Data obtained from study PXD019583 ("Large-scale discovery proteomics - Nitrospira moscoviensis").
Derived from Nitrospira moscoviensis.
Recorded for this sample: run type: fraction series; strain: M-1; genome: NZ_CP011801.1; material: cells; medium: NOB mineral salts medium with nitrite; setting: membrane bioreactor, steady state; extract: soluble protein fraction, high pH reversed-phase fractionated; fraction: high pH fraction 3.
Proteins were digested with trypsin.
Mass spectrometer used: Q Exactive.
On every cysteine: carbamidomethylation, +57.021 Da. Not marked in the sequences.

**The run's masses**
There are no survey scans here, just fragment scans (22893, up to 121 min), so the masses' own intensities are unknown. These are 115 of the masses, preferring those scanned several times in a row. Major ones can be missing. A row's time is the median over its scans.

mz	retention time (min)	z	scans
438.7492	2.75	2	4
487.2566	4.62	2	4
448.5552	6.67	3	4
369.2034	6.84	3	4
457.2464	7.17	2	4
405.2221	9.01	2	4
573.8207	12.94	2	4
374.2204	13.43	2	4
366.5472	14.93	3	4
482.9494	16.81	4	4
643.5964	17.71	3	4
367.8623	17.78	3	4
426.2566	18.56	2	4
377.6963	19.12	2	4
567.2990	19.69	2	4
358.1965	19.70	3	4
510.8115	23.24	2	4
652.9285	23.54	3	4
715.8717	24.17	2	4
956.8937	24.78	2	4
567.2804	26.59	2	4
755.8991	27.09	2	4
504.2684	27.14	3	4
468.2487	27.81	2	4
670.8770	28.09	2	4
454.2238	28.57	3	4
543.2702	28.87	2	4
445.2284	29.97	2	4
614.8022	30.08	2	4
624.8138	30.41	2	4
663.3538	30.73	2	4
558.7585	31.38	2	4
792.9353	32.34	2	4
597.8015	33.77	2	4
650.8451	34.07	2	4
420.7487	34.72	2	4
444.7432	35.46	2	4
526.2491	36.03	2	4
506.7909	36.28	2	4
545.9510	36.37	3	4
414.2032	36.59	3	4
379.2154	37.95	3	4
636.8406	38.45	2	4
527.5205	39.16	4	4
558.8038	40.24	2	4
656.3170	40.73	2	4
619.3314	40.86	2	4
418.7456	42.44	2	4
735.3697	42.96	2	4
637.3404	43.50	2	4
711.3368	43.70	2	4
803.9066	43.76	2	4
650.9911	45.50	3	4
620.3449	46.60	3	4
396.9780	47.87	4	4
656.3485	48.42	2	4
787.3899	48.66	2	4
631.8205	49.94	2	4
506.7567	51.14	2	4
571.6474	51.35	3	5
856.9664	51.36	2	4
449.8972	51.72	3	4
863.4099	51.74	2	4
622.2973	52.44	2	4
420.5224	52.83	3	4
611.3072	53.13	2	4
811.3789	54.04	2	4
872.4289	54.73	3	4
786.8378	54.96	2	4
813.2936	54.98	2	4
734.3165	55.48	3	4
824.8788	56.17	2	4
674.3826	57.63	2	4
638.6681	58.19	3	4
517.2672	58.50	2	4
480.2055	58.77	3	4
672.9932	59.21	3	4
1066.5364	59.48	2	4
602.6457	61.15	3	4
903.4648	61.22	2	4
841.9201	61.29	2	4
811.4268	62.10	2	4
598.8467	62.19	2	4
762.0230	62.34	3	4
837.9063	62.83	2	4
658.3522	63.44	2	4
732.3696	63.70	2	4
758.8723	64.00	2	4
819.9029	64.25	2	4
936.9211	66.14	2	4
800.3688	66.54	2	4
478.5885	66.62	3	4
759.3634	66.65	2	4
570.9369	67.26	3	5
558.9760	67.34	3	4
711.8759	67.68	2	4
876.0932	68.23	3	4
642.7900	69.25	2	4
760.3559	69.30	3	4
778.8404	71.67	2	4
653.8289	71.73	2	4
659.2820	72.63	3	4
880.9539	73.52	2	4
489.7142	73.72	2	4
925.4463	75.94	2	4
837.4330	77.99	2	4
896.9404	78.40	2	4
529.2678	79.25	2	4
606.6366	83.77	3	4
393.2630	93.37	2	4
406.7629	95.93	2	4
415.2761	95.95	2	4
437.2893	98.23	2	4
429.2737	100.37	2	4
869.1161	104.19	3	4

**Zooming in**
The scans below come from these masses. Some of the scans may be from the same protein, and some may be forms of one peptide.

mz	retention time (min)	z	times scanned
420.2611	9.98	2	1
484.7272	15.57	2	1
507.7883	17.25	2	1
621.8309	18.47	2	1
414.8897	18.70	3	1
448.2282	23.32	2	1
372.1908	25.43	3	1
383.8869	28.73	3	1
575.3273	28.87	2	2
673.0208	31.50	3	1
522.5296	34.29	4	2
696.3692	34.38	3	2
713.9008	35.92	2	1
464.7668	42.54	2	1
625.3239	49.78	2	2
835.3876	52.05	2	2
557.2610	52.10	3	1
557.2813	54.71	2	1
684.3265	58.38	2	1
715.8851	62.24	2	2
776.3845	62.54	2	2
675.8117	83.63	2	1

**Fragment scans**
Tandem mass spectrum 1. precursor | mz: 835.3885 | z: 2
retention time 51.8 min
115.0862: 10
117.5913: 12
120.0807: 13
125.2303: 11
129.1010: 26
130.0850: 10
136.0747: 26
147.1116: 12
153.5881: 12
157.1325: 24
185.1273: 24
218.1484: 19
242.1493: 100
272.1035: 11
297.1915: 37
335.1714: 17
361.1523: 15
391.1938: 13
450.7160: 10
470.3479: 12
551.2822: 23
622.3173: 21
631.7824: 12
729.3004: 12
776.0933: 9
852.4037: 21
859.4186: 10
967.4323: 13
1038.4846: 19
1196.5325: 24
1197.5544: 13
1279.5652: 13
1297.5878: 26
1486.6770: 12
Fragment matches:
- y1 +K, 147.1116
- y2 +A, 218.1484
- y5 +GEF, 551.2822
- y6 +A, 622.3173
- y8 +TE, 852.4037
- y9 +D, 967.4323
- y10 +A, 1038.4846
- y12 +GT, 1196.5325
- y13 +T, 1297.5878
- b2 +LA, 185.1273
- b3 +G, 242.1493
- y1-H2O, 129.1010
- y1-NH3, 130.0850
- y13-H2O, 1279.5652
- a2, 157.1325
- internal AGMT, 361.1523
- immonium F, 120.0807
Best match: LAGMTGTADTEAGEFAK
How sure: 99%

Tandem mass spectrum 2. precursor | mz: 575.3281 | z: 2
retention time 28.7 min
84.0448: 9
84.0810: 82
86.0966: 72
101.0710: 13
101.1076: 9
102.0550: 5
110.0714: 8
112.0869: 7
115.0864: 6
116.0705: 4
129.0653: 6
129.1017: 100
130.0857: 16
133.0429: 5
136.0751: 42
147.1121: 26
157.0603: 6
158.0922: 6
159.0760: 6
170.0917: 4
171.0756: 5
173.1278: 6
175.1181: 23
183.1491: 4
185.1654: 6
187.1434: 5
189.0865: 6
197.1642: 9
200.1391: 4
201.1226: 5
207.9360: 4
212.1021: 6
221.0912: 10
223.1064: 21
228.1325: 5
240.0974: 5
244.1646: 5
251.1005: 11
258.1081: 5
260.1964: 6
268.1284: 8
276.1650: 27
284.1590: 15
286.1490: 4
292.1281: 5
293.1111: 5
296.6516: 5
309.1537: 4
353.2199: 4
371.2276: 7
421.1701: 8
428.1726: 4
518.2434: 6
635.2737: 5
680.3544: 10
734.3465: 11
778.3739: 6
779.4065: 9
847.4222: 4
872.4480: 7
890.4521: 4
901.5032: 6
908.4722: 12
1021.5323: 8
Fragment matches:
- y1 +K, 147.1121
- y2 +I, 260.1964
- y5 +YEQ, 680.3544
- y7 +EV, 908.4722
- b3 +KLE, 371.2276
- b7, 890.4521
- y1-H2O, 129.1017
- y1-NH3, 130.0857
- b3-H2O, 353.2199
- b7-H2O, 872.4480
- a1, 101.1076
- internal YEQ, 421.1701
- immonium E-H2O, 84.0448
- immonium K-NH3, 84.0810
- immonium L/I, 86.0966
- immonium Q, 101.0710
- immonium E, 102.0550
- immonium Y, 136.0751
Best match: KLEVYEQIK
How sure: 99%

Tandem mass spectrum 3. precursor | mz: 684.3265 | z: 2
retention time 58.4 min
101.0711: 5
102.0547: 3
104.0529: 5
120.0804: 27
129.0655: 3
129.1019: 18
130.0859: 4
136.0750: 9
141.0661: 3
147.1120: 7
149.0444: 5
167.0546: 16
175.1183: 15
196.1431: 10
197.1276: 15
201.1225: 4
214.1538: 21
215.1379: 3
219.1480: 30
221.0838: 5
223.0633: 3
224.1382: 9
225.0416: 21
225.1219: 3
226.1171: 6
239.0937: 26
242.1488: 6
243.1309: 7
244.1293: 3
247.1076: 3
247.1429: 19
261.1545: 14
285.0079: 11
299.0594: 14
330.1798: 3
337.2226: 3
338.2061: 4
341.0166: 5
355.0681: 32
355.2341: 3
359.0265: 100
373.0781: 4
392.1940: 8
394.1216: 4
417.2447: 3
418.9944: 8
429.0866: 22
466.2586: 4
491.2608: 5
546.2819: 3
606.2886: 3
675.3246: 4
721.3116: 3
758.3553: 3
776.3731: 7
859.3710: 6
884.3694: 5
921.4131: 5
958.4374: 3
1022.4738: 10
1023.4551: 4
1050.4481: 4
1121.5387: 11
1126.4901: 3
Fragment matches:
- y1 +K, 147.1120
- y2 +N, 261.1545
- y3 +M, 392.1940
- y4 +V, 491.2608
- y5 +D, 606.2886
- y6 +D, 721.3116
- y7 +Y, 884.3694
- b2 +QL, 242.1488
- b3 +L, 355.2341
- y1-H2O, 129.1019
- y1-NH3, 130.0859
- y2-NH3, 244.1293
- b2-H2O, 224.1382
- b2-NH3, 225.1219
- b3-H2O, 337.2226
- b3-NH3, 338.2061
- b4-H2O, 466.2586
- b7-H2O, 859.3710
- b8-H2O, 958.4374
- a1, 101.0711
- a2, 214.1538
- p-H2O(2+), 675.3246
- internal YDD, 394.1216
- immonium E, 102.0547
- immonium M, 104.0529
- immonium Y, 136.0750
Best match: QLLEYDDVMNK
How sure: 99%

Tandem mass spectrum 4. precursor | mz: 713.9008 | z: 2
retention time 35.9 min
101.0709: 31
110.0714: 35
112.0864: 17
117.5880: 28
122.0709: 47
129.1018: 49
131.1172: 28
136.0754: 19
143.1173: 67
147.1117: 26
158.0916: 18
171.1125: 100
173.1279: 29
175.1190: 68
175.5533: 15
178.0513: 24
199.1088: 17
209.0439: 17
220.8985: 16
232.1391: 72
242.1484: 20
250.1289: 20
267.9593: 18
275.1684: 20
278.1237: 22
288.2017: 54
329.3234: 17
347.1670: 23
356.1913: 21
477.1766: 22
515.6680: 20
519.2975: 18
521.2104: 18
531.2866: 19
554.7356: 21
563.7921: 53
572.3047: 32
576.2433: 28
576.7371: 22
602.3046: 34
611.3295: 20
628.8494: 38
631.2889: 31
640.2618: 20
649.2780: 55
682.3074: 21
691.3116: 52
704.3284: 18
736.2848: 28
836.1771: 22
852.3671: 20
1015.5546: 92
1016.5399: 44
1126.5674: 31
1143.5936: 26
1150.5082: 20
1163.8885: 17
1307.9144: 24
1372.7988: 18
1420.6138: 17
Fragment matches:
- y1 +R, 175.1190
- y2 +I, 288.2017
- y4 +NE, 531.2866
- y9, 1015.5546
- y10 +Q, 1143.5936
- y10(2+), 572.3047
- y11(2+) +L, 628.8494
- b2 +AV, 171.1125
- y1-NH3, 158.0916
- y10-NH3, 1126.5674
- y10-NH3(2+), 563.7921
- a2, 143.1173
- internal LQGG, 356.1913
- immonium Q, 101.0709
- immonium R-NH3, 112.0864
Best match: AVLQGGELKNEIR
How sure: 99%

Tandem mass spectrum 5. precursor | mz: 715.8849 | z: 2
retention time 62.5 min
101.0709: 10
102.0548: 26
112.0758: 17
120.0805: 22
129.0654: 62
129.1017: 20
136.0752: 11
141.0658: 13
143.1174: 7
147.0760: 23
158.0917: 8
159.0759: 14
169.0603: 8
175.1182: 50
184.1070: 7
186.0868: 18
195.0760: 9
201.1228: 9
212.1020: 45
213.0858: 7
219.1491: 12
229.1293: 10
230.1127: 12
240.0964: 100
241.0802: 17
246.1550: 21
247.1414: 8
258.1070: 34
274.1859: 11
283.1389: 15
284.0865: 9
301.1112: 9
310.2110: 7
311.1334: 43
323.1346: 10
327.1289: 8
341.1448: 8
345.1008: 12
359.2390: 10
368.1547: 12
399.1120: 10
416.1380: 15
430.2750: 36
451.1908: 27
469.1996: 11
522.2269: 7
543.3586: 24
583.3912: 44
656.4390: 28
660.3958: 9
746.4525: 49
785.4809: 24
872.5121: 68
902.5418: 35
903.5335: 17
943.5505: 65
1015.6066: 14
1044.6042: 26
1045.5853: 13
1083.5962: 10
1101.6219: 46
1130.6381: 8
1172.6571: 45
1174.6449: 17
Fragment matches:
- y1 +R, 175.1182
- y2 +A, 246.1550
- y3 +I, 359.2390
- y4 +A, 430.2750
- y5 +L, 543.3586
- y6 +I, 656.4390
- y7 +E, 785.4809
- y8 +S, 872.5121
- y9 +A, 943.5505
- y10 +T, 1044.6042
- y11 +G, 1101.6219
- y12 +A, 1172.6571
- b2 +EQ, 258.1070
- y1-NH3, 158.0917
- y2-NH3, 229.1293
- b2-H2O, 240.0964
- b2-NH3, 241.0802
- b3-H2O, 311.1334
- b4-H2O, 368.1547
- b5-H2O, 469.1996
- a1, 102.0548
- a2, 230.1127
- internal AG, 129.0654
- internal GT-H2O, 141.0658
- internal GT, 159.0759
- immonium Q, 101.0709
Best match: EQAGTASEILAIAR at M+1
How sure: 99%

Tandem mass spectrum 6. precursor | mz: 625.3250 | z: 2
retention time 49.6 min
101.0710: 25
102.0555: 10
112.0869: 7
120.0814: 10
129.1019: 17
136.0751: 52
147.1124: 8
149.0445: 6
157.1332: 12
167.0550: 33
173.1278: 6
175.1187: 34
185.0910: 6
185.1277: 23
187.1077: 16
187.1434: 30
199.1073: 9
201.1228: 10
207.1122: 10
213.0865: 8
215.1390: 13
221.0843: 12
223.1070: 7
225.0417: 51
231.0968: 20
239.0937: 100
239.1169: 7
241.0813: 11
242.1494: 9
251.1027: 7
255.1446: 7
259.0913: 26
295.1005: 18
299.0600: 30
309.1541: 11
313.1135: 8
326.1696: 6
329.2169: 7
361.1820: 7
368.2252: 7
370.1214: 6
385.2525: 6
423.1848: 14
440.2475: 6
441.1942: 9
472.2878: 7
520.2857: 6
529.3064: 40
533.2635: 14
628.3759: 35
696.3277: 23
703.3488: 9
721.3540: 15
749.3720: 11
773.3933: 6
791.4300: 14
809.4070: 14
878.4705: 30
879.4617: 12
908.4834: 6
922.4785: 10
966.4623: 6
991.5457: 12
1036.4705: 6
Fragment matches:
- y1 +R, 175.1187
- y3 +PL, 385.2525
- y4 +S, 472.2878
- y5 +G, 529.3064
- y6 +V, 628.3759
- y7 +Y, 791.4300
- y8 +S, 878.4705
- y9 +I, 991.5457
- b2 +EE, 259.0913
- y3-NH3, 368.2252
- b2-H2O, 241.0813
- b4-H2O, 441.1942
- a1, 102.0555
- a2, 231.0968
- immonium R-NH3, 112.0869
- immonium Y, 136.0751
Best match: EEISYVGSPLR
How sure: 99%

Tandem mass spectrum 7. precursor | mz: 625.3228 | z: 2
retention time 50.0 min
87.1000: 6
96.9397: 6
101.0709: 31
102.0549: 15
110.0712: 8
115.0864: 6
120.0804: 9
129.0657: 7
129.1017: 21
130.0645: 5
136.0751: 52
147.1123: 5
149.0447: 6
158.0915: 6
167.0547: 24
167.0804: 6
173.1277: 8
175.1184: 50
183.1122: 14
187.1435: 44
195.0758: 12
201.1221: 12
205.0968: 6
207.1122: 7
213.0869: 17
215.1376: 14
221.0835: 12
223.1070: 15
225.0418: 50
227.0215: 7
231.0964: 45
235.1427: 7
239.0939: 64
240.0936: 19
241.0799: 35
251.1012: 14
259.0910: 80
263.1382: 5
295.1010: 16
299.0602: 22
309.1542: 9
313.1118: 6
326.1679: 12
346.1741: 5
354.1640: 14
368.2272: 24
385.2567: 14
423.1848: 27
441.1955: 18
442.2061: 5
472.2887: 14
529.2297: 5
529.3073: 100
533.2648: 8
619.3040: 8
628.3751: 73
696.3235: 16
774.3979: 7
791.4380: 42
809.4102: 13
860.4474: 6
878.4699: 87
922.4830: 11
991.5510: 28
The same precursor as scan 6 and at about the same time. Recurring here: that scan's y1, y3, y4, y5, y6, y7, y8 and y9.
Fragment matches:
- y1 +R, 175.1184
- y3 +PL, 385.2567
- y4 +S, 472.2887
- y5 +G, 529.3073
- y6 +V, 628.3751
- y7 +Y, 791.4380
- y8 +S, 878.4699
- y9 +I, 991.5510
- b2 +EE, 259.0910
- y1-NH3, 158.0915
- y3-NH3, 368.2272
- b2-H2O, 241.0799
- b3-H2O, 354.1640
- b4-H2O, 441.1955
- a1, 102.0549
- a2, 231.0964
- internal IS-CO, 173.1277
- internal IS-H2O, 183.1122
- internal IS, 201.1221
- internal SY-CO, 223.1070
- internal YV-CO, 235.1427
- internal SY, 251.1012
- internal YV, 263.1382
- immonium Y, 136.0751
Best match: EEISYVGSPLR
How sure: 99%

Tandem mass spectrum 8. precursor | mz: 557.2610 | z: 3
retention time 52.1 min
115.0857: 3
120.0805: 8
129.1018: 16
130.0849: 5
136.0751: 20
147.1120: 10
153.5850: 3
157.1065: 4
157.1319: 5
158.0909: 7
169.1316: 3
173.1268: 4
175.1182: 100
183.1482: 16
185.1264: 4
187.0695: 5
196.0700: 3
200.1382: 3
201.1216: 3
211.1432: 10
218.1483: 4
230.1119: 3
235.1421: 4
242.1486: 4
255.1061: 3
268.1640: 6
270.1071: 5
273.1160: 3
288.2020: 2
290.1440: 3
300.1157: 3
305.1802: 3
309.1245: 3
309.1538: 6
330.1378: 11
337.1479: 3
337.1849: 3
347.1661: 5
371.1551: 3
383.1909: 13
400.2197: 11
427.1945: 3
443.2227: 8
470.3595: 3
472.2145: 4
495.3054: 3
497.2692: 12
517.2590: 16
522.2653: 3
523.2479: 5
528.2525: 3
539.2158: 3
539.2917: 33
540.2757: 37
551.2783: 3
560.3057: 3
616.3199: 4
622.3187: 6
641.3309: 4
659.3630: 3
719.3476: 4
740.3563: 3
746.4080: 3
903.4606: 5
The same neutral mass as scan 1, in a different charge state and at about the same time. Recurring here: scan 1's b2, b3, y1, y2, y5 and y6.
Fragment matches:
- y1 +K, 147.1120
- y2 +A, 218.1483
- y5 +GEF, 551.2783
- y6 +A, 622.3187
- b2 +LA, 185.1264
- b3 +G, 242.1486
- y1-H2O, 129.1018
- y1-NH3, 130.0849
- y2-H2O, 200.1382
- y2-NH3, 201.1216
- a2, 157.1319
- immonium F, 120.0805
Best match: LAGMTGTADTEAGEFAK
How sure: 90%

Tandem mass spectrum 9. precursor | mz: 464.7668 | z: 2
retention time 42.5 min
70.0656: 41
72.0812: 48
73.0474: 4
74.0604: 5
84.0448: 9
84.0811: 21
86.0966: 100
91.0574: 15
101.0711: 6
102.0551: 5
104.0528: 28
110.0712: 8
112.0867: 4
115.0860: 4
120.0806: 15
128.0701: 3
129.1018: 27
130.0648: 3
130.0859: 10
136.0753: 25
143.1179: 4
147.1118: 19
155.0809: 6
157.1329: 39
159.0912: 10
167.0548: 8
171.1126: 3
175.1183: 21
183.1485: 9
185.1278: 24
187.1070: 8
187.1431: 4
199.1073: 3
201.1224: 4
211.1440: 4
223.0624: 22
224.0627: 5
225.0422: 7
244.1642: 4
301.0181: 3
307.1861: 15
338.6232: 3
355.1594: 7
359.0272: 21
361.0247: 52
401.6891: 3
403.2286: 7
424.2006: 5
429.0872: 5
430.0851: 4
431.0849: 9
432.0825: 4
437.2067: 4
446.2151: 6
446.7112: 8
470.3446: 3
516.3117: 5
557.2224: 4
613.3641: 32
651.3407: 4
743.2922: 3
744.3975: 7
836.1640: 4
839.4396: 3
Fragment matches:
- y1 +R, 175.1183
- y3 +VE, 403.2286
- y4 +I, 516.3117
- y5 +P, 613.3641
- y5(2+), 307.1861
- y6 +M, 744.3975
- b2 +AL, 185.1278
- a2, 157.1329
- internal PI-CO, 183.1485
- internal PI, 211.1440
- immonium P, 70.0656
- immonium V, 72.0812
- immonium E-H2O, 84.0448
- immonium L/I, 86.0966
- immonium E, 102.0551
- immonium M, 104.0528
- immonium R-NH3, 112.0867
Best match: ALMPIVER
How sure: 98%

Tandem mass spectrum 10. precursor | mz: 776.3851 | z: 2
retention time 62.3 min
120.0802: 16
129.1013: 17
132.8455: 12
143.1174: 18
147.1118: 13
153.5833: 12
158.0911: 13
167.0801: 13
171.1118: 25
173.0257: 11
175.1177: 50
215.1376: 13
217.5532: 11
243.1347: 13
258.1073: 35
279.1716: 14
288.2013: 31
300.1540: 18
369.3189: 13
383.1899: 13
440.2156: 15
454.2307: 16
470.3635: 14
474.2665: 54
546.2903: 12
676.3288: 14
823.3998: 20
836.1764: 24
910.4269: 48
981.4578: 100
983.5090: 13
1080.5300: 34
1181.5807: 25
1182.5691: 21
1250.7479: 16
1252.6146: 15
Fragment matches:
- y1 +R, 175.1177
- y2 +I, 288.2013
- y4 +GE, 474.2665
- y6 +SD, 676.3288
- y7 +F, 823.3998
- y8 +S, 910.4269
- y9 +A, 981.4578
- y10 +V, 1080.5300
- y11 +T, 1181.5807
- y12 +A, 1252.6146
- b2 +LG, 171.1118
- b3 +E, 300.1540
- y1-NH3, 158.0911
- b5-H2O, 454.2307
- a2, 143.1174
- internal EI-CO, 215.1376
- internal EI, 243.1347
- internal GEA, 258.1073
- immonium F, 120.0802
Best match: LGEATVASFSDGEIR
How sure: 99%

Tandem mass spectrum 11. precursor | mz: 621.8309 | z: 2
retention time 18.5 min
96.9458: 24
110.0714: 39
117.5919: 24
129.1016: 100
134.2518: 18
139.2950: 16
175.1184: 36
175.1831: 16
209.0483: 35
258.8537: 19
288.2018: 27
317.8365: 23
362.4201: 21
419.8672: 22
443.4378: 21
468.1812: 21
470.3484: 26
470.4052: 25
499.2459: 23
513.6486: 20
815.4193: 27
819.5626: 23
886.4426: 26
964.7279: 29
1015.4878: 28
Fragment matches:
- y1 +R, 175.1184
- y2 +I, 288.2018
- y6, 815.4193
- y7 +A, 886.4426
- y8 +E, 1015.4878
- y8-H2O(2+), 499.2459
- immonium H, 110.0714
Best match: KVEAHNFEIR
How sure: 99%

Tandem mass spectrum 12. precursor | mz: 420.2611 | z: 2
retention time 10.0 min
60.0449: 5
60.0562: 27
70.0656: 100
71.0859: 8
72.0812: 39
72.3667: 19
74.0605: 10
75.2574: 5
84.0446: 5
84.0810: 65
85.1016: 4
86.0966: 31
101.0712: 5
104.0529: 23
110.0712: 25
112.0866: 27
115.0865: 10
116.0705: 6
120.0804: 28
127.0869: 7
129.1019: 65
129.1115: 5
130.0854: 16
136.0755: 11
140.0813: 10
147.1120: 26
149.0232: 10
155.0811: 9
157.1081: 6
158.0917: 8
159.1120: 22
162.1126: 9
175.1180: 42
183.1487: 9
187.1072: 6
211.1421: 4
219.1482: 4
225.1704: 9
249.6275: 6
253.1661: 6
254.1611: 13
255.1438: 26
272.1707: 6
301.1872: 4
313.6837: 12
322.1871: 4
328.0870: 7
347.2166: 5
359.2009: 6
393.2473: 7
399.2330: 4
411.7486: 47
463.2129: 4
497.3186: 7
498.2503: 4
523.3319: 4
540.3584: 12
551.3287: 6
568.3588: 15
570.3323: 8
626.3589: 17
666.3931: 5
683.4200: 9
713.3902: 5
Fragment matches:
- y1 +R, 175.1180
- y2 +P, 272.1707
- y5 +VQA, 570.3323
- y6 +L, 683.4200
- b4, 497.3186
- b5 +A, 568.3588
- y1-H2O, 157.1081
- y1-NH3, 158.0917
- y2-H2O, 254.1611
- y2-NH3, 255.1438
- y6-NH3, 666.3931
- b2-NH3, 253.1661
- b5-NH3, 551.3287
- a1, 129.1115
- a5, 540.3584
- p-NH3(2+), 411.7486
- immonium P, 70.0656
- immonium V, 72.0812
- immonium Q-NH3, 84.0446
- immonium L/I, 86.0966
- immonium Q, 101.0712
- immonium R-NH3, 112.0866
Best match: RLVQAPR
How sure: 98%

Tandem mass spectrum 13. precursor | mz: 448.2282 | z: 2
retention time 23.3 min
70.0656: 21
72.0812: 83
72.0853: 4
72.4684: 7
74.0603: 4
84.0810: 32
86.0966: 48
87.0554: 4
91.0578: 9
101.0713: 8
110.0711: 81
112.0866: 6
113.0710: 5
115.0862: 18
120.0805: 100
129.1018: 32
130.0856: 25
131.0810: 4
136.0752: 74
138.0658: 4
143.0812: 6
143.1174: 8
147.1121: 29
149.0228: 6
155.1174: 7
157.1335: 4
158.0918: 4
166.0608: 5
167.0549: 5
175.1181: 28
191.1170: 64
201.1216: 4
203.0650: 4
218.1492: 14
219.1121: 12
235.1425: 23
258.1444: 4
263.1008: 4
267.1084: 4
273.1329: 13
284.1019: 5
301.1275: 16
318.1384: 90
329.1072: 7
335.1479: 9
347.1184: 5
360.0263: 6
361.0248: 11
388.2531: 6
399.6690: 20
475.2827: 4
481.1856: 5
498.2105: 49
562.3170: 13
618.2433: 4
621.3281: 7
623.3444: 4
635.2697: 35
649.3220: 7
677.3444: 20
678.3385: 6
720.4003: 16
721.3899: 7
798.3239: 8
Fragment matches:
- y1 +K, 147.1121
- y2 +A, 218.1492
- y4 +GL, 388.2531
- y5 +S, 475.2827
- y6 +S, 562.3170
- y7 +D, 677.3444
- b2 +AF, 219.1121
- y1-H2O, 129.1018
- y1-NH3, 130.0856
- y2-NH3, 201.1216
- a2, 191.1170
- internal SGL, 258.1444
- internal DSSG, 347.1184
- immonium K-NH3, 84.0810
- immonium L/I, 86.0966
- immonium F, 120.0805
Best match: AFDSSGLAK
How sure: 99%

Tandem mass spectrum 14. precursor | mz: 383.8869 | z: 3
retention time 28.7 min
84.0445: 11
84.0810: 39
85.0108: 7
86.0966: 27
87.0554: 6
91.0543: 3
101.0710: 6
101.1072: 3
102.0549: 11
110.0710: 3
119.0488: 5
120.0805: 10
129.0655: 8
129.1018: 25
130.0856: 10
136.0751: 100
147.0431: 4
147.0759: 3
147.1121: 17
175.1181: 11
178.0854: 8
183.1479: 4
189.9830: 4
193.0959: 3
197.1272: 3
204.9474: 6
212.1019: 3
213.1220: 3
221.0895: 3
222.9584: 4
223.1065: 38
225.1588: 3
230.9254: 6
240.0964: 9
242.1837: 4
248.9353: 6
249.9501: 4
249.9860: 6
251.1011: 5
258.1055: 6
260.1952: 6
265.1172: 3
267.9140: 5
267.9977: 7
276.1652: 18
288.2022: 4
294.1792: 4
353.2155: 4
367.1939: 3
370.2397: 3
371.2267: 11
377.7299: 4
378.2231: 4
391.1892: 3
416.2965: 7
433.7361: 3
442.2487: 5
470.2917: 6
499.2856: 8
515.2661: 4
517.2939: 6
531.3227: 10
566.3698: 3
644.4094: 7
The same neutral mass as scan 2, in a different charge state and at about the same time. Recurring here: scan 2's b3, y1 and y2.
Fragment matches:
- y1 +K, 147.1121
- y2 +I, 260.1952
- y4 +EQ, 517.2939
- b2 +KL, 242.1837
- b3 +E, 371.2267
- b4 +V, 470.2917
- y1-H2O, 129.1018
- y1-NH3, 130.0856
- y3-H2O, 370.2397
- y4-H2O, 499.2856
- b2-NH3, 225.1588
- b3-H2O, 353.2155
- a1, 101.1072
- immonium E-H2O, 84.0445
- immonium K-NH3, 84.0810
- immonium L/I, 86.0966
- immonium Q, 101.0710
- immonium E, 102.0549
- immonium Y, 136.0751
Best match: KLEVYEQIK
How sure: 99%

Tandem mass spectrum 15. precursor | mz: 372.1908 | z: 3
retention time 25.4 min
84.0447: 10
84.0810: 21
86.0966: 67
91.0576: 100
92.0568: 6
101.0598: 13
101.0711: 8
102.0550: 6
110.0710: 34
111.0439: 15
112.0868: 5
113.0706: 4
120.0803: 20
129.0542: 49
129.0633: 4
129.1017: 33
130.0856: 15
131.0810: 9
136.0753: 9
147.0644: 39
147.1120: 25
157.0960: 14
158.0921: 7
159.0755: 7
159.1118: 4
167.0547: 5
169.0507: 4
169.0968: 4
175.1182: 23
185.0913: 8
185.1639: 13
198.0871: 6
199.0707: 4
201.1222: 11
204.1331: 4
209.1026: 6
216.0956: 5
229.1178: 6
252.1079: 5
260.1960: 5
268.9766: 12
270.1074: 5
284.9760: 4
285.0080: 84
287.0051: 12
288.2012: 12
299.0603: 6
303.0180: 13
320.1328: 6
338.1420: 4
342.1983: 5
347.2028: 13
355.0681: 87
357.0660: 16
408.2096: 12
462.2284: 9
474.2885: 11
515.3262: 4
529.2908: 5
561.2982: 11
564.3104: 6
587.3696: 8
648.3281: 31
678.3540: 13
Fragment matches:
- y1 +R, 175.1182
- y2 +I, 288.2012
- y4 +FE, 564.3104
- y5 +N, 678.3540
- y6(2+) +H, 408.2096
- b2 +VE, 229.1178
- y1-NH3, 158.0921
- a2, 201.1222
- internal EAH-H2O, 320.1328
- internal EAH, 338.1420
- immonium E-H2O, 84.0447
- immonium L/I, 86.0966
- immonium E, 102.0550
- immonium H, 110.0710
- immonium R-NH3, 112.0868
- immonium F, 120.0803
Best match: VEAHNFEIR
How sure: 99%

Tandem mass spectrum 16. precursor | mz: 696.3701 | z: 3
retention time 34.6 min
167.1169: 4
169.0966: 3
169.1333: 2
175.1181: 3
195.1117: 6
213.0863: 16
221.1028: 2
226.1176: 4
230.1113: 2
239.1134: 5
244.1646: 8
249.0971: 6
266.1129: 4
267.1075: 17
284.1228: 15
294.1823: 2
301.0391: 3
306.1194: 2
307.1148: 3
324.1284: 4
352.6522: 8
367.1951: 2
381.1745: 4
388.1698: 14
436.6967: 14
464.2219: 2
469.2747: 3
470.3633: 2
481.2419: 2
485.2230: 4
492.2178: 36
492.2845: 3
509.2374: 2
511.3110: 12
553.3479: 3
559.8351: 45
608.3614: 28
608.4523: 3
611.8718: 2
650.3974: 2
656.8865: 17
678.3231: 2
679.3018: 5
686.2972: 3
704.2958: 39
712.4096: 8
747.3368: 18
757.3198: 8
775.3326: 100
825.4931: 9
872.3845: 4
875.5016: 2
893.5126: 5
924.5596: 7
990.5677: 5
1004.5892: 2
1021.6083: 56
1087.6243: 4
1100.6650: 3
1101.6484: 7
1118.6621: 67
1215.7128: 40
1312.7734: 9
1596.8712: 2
Fragment matches:
- y2 +PK, 244.1646
- y4 +PQ, 469.2747
- y6 +SR, 712.4096
- y7 +I, 825.4931
- y8 +V, 924.5596
- y9 +P, 1021.6083
- y9(2+), 511.3110
- y10 +P, 1118.6621
- y10(2+), 559.8351
- y11 +P, 1215.7128
- y11(2+), 608.3614
- y12 +P, 1312.7734
- y12(2+), 656.8865
- b2 +HE, 267.1075
- b3 +G, 324.1284
- b5 +PA, 492.2178
- b7 +PD, 704.2958
- b7(2+), 352.6522
- b8 +A, 775.3326
- b8(2+), 388.1698
- b9 +P, 872.3845
- b9(2+), 436.6967
- b10(2+) +P, 485.2230
- y9-NH3, 1004.5892
- b2-H2O, 249.0971
- b3-H2O, 306.1194
- b8-H2O, 757.3198
- a2, 239.1134
- a5, 464.2219
- a8, 747.3368
- internal PP-CO, 167.1169
- internal PA, 169.0966
- internal PP, 195.1117
- internal PD, 213.0863
- internal PQ, 226.1176
- internal EGP-H2O, 266.1129
- internal EGP, 284.1228
- internal PPV, 294.1823
- internal PAPD, 381.1745
- internal PPVISR, 650.3974
Best match: HEGPAPDAPPPPVISRPQPK
How sure: 99%

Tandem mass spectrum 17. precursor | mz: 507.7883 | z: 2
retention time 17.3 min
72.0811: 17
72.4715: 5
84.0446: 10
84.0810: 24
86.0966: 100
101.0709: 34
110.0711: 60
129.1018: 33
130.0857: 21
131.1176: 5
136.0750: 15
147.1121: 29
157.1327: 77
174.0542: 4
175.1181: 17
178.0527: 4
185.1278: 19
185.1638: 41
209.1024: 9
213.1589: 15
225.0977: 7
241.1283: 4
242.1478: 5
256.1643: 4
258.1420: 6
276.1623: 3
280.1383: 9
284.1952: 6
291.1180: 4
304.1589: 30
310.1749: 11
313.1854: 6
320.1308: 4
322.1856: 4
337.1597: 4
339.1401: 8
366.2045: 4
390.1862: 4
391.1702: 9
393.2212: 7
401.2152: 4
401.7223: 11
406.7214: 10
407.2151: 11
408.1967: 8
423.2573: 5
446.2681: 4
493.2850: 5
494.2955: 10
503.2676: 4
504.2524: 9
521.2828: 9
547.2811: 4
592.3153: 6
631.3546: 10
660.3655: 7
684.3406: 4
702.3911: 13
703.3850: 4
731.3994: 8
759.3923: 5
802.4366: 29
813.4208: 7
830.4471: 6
Fragment matches:
- y1 +K, 147.1121
- y2 +Y, 310.1749
- y3 +L, 423.2573
- y4 +A, 494.2955
- y5 +H, 631.3546
- y6 +A, 702.3911
- y7 +Q, 830.4471
- b2 +AL, 185.1278
- b3 +Q, 313.1854
- b5 +AH, 521.2828
- b6 +A, 592.3153
- y1-H2O, 129.1018
- y1-NH3, 130.0857
- y7-NH3, 813.4208
- y7-NH3(2+), 407.2151
- b5-H2O, 503.2676
- b5-NH3, 504.2524
- a2, 157.1327
- a5, 493.2850
- internal AH, 209.1024
- internal LQ, 242.1478
- internal AHA, 280.1383
- internal HAL, 322.1856
- internal QAH, 337.1597
- internal AHAL, 393.2212
- internal QAHA, 408.1967
- immonium Q-NH3, 84.0446
- immonium K-NH3, 84.0810
- immonium L/I, 86.0966
- immonium Q, 101.0709
- immonium H, 110.0711
- immonium Y, 136.0750
Best match: ALQAHALYK
How sure: 99%
Probably co-isolated: VIAALKDER, 2+, precursor 507.80. Ions: y1 175.1181, b2 213.1589, b3 284.1952, y2 304.1589, y4 547.2811, y5 660.3655, y6 731.3994, y7 802.4366

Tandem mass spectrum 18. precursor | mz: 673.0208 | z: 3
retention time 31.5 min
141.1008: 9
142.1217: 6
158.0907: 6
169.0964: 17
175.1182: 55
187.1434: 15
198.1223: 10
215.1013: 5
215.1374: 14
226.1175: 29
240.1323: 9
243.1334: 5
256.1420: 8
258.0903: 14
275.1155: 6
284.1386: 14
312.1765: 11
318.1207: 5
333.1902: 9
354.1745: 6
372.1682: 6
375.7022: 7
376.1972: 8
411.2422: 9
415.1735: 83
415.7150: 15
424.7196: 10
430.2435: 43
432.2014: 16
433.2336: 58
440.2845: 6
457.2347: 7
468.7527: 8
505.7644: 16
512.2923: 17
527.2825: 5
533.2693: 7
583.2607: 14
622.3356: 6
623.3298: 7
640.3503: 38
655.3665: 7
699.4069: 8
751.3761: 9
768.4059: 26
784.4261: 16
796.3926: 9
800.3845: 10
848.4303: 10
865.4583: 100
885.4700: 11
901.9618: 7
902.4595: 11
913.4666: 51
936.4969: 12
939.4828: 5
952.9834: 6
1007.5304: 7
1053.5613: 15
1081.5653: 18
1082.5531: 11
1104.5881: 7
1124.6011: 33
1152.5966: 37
Fragment matches:
- y1 +R, 175.1182
- y2 +H, 312.1765
- y3 +V, 411.2422
- y4 +T, 512.2923
- y5 +Q, 640.3503
- y6 +Q, 768.4059
- y7 +P, 865.4583
- y7(2+), 433.2336
- y8 +A, 936.4969
- y8(2+), 468.7527
- y9 +A, 1007.5304
- y10 +P, 1104.5881
- y16(2+), 901.9618
- b2 +LT, 215.1374
- b7, 784.4261
- b8 +E, 913.4666
- b8(2+), 457.2347
- b9(2+) +P, 505.7644
- b10 +A, 1081.5653
- b11 +A, 1152.5966
- y1-NH3, 158.0907
- y5-H2O, 622.3356
- y5-NH3, 623.3298
- y6-NH3, 751.3761
- y6-H2O(2+), 375.7022
- y6-NH3(2+), 376.1972
- y7-NH3, 848.4303
- y7-NH3(2+), 424.7196
- a2, 187.1434
- a8, 885.4700
- a10, 1053.5613
- a11, 1124.6011
- internal PA-CO, 141.1008
- internal PA, 169.0964
- internal PQ-CO, 198.1223
- internal PQ, 226.1175
- internal PAA, 240.1323
- internal PQQ, 354.1745
- y16(2+)+i, 902.4595
Best match: LTLNRGEEPAAPQQTVHR
How sure: 99%

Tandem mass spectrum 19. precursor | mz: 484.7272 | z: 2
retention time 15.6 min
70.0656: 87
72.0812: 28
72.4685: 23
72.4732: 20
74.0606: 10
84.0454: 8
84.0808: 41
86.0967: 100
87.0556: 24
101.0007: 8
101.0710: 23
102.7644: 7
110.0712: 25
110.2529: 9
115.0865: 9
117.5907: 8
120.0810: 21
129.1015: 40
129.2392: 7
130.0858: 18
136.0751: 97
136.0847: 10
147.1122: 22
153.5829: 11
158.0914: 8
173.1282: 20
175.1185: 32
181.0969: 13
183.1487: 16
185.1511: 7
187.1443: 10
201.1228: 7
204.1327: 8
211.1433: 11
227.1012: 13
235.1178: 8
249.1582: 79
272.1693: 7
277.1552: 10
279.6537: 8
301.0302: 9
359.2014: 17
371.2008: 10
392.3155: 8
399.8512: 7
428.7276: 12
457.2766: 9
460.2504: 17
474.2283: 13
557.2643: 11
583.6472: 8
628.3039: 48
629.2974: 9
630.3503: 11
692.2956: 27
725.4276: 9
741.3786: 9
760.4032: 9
Fragment matches:
- y1 +R, 175.1185
- y2 +P, 272.1693
- y3 +S, 359.2014
- y4 +D, 474.2283
- y6 +AM[Oxidation], 692.2956
- b2 +YI, 277.1552
- y1-NH3, 158.0914
- y5-CH4SO, 557.2643
- y6-CH4SO, 628.3039
- a2, 249.1582
- immonium P, 70.0656
- immonium L/I, 86.0967
- immonium Y, 136.0751
Best match: YIAM[Oxidation]DSPR
How sure: 99%

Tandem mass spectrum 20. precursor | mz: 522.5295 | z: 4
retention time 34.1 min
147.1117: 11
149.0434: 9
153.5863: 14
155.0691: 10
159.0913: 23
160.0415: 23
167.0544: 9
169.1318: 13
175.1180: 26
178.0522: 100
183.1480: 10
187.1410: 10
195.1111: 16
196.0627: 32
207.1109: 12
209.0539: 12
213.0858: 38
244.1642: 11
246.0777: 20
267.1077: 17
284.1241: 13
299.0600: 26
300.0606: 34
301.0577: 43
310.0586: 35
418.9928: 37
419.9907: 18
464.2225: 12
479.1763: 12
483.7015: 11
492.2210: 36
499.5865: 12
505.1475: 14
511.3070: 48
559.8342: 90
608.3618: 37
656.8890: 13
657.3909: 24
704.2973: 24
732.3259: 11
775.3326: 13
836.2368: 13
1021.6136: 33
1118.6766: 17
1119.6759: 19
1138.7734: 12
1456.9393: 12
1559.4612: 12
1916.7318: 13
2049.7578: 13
The same neutral mass as scan 16, in a different charge state. Shared peaks include that scan's b8, y2, y9, y9(2+), y10, y10(2+), y11(2+) and y12(2+).
Fragment matches:
- y1 +K, 147.1117
- y2 +P, 244.1642
- y9, 1021.6136
- y9(2+), 511.3070
- y10 +P, 1118.6766
- y10(2+), 559.8342
- y11(2+) +P, 608.3618
- y12(2+) +P, 656.8890
- b2 +HE, 267.1077
- b5 +GPA, 492.2210
- b7 +PD, 704.2973
- b8 +A, 775.3326
- a5, 464.2225
- internal EGP, 284.1241
- y10+i, 1119.6759
Best match: HEGPAPDAPPPPVISRPQPK
How sure: 90%

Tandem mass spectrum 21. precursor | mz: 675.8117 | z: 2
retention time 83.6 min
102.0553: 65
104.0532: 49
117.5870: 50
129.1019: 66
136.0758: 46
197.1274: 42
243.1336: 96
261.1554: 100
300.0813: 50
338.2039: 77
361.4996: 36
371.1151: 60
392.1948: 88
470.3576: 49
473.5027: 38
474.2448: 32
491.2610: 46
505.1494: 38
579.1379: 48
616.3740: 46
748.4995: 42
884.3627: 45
Against scan 3, the neutral mass is about 17.03 Da lighter. Shared peaks include that scan's y2, y3 and y4. Moved by the same mass: that scan's b3 to 338.2039.
Fragment matches:
- y2 +NK, 261.1554
- y3 +M, 392.1948
- y4 +V, 491.2610
- b3 +[Gln->pyro-Glu]-QLL, 338.2039
- y1-H2O, 129.1019
- y4-NH3, 474.2448
- a2, 197.1274
- immonium E, 102.0553
- immonium M, 104.0532
- immonium Y, 136.0758
Best match: [Gln->pyro-Glu]-QLLEYDDVMNK
How sure: 90%

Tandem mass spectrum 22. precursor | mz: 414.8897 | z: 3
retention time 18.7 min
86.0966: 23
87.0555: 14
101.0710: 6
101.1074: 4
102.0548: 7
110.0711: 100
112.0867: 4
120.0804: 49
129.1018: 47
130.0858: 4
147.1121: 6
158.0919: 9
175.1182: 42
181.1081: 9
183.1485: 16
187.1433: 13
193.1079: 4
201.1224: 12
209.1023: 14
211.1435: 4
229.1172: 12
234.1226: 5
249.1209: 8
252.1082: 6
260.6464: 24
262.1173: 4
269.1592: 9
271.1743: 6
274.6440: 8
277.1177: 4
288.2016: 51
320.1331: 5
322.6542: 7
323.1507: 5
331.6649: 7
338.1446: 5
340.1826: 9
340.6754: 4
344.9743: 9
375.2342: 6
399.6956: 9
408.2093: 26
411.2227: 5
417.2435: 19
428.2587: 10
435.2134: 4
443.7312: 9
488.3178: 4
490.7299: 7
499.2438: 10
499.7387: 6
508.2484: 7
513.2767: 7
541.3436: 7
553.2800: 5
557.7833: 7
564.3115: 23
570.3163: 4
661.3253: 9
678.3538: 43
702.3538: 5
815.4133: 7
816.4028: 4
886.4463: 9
Same neutral mass as scan 11, at another charge and at about the same time. Recurring here: that scan's y1, y2, y6 and y7.
Fragment matches:
- y1 +R, 175.1182
- y2 +I, 288.2016
- y3 +E, 417.2435
- y4 +F, 564.3115
- y5 +N, 678.3538
- y6 +H, 815.4133
- y6(2+), 408.2093
- y7 +A, 886.4463
- y7(2+), 443.7312
- y8(2+) +E, 508.2484
- y9(2+) +V, 557.7833
- y1-NH3, 158.0919
- y2-NH3, 271.1743
- y5-NH3, 661.3253
- y6-NH3(2+), 399.6956
- y7-NH3(2+), 435.2134
- y8-H2O(2+), 499.2438
- y8-NH3(2+), 499.7387
- b2-NH3, 211.1435
- b4-NH3, 411.2227
- b5-NH3(2+), 274.6440
- b6-NH3(2+), 331.6649
- a1, 101.1074
- internal AH-CO, 181.1081
- internal VE-CO, 201.1224
- internal AH, 209.1023
- internal VE, 229.1172
- internal NF-CO, 234.1226
- internal FE-CO, 249.1209
- internal HN, 252.1082
- internal NF, 262.1173
- internal FE, 277.1177
- internal EAH-H2O, 320.1331
- internal EAH, 338.1446
- immonium L/I, 86.0966
- immonium N, 87.0555
- immonium E, 102.0548
- immonium H, 110.0711
- immonium R-NH3, 112.0867
- immonium F, 120.0804
Best match: KVEAHNFEIR
How sure: 99%

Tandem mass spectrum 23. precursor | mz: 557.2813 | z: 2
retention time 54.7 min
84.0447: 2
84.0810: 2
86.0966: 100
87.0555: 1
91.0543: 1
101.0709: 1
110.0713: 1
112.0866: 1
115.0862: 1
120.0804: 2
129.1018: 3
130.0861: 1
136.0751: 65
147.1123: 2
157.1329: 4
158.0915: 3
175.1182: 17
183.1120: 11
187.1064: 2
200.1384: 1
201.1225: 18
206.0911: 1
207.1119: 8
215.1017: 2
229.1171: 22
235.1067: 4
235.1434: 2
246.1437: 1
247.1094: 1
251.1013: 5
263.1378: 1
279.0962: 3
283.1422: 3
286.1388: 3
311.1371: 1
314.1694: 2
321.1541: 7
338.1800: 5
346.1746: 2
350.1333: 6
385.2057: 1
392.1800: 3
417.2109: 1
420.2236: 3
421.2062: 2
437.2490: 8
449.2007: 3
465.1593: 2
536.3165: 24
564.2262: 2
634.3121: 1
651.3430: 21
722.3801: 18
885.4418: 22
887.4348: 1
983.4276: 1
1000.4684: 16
Fragment matches:
- y1 +R, 175.1182
- y2 +Y, 338.1800
- y3 +V, 437.2490
- y4 +V, 536.3165
- y5 +D, 651.3430
- y6 +A, 722.3801
- y7 +Y, 885.4418
- y8 +D, 1000.4684
- b2 +ID, 229.1171
- b3 +Y, 392.1800
- y1-NH3, 158.0915
- y2-NH3, 321.1541
- y3-NH3, 420.2236
- y5-NH3, 634.3121
- a2, 201.1225
- internal DV-CO, 187.1064
- internal YA-CO, 207.1119
- internal DV, 215.1017
- internal YA, 235.1067
- internal VY-CO, 235.1434
- internal DY-CO, 251.1013
- internal VY, 263.1378
- internal DY, 279.0962
- internal ADV, 286.1388
- internal DVV, 314.1694
- internal DYA, 350.1333
- internal ADVV, 385.2057
- internal YADV, 449.2007
- internal DYAD, 465.1593
- immonium L/I, 86.0966
- immonium R-NH3, 112.0866
- immonium Y, 136.0751
Best match: IDYADVVYR
How sure: 99%

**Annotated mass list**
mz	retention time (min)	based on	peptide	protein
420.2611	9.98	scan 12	RLVQAPR	Plasmid stabilization system (A0A0K2G9X1)
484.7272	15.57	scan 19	YIAM[Oxidation]DSPR	Plasmid stabilization system (A0A0K2G9X1)
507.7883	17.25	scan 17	ALQAHALYK	secA
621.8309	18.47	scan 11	KVEAHNFEIR	secA
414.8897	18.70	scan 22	KVEAHNFEIR	secA
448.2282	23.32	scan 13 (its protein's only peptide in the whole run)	AFDSSGLAK	Uncharacterized protein (A0A0K2G7L1) (rests on one peptide)
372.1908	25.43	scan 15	VEAHNFEIR	secA
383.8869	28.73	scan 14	KLEVYEQIK	secA
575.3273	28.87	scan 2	KLEVYEQIK	secA
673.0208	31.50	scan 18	LTLNRGEEPAAPQQTVHR	secA
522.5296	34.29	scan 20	HEGPAPDAPPPPVISRPQPK	secA
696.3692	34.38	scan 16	HEGPAPDAPPPPVISRPQPK	secA
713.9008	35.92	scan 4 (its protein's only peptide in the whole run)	AVLQGGELKNEIR	pstS (rests on one peptide)
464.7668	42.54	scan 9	ALMPIVER	secA
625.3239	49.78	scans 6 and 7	EEISYVGSPLR	Putative Transcriptional regulator, Crp/Fnr family (A0A0K2GFE2)
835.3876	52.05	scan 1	LAGMTGTADTEAGEFAK	secA
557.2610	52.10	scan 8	LAGMTGTADTEAGEFAK	secA
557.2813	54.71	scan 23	IDYADVVYR	secA
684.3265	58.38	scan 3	QLLEYDDVMNK	secA
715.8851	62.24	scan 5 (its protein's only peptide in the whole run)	EQAGTASEILAIAR at M+1	pstS (rests on one peptide)
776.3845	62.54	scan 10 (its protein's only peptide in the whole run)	LGEATVASFSDGEIR	prsA (rests on one peptide)
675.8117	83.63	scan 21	[Gln->pyro-Glu]-QLLEYDDVMNK	secA

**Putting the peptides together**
- Scans 1, 2, 3, 8, 9, 11, 14, 15, 16, 17, 18, 20, 21, 22 and 23: 10 peptides of Protein translocase subunit SecA (secA, A0A0K2G7Q5). These scans cover residues 20-27, 314-322, 388-404, 422-430, 539-547, 642-651, 653-663 and 845-882 of its 907 residues.
- Scans 4 and 5: 2 peptides of Phosphate ABC transporter, periplasmic phosphate-binding protein (pstS, A0A0K2GC49). These scans cover residues 229-255 of its 370 residues.
- Scans 12 and 19: 2 peptides of Plasmid stabilization system (NITMOv2_1312, A0A0K2G9X1). These scans cover residues 20-27 and 35-41 of its 105 residues.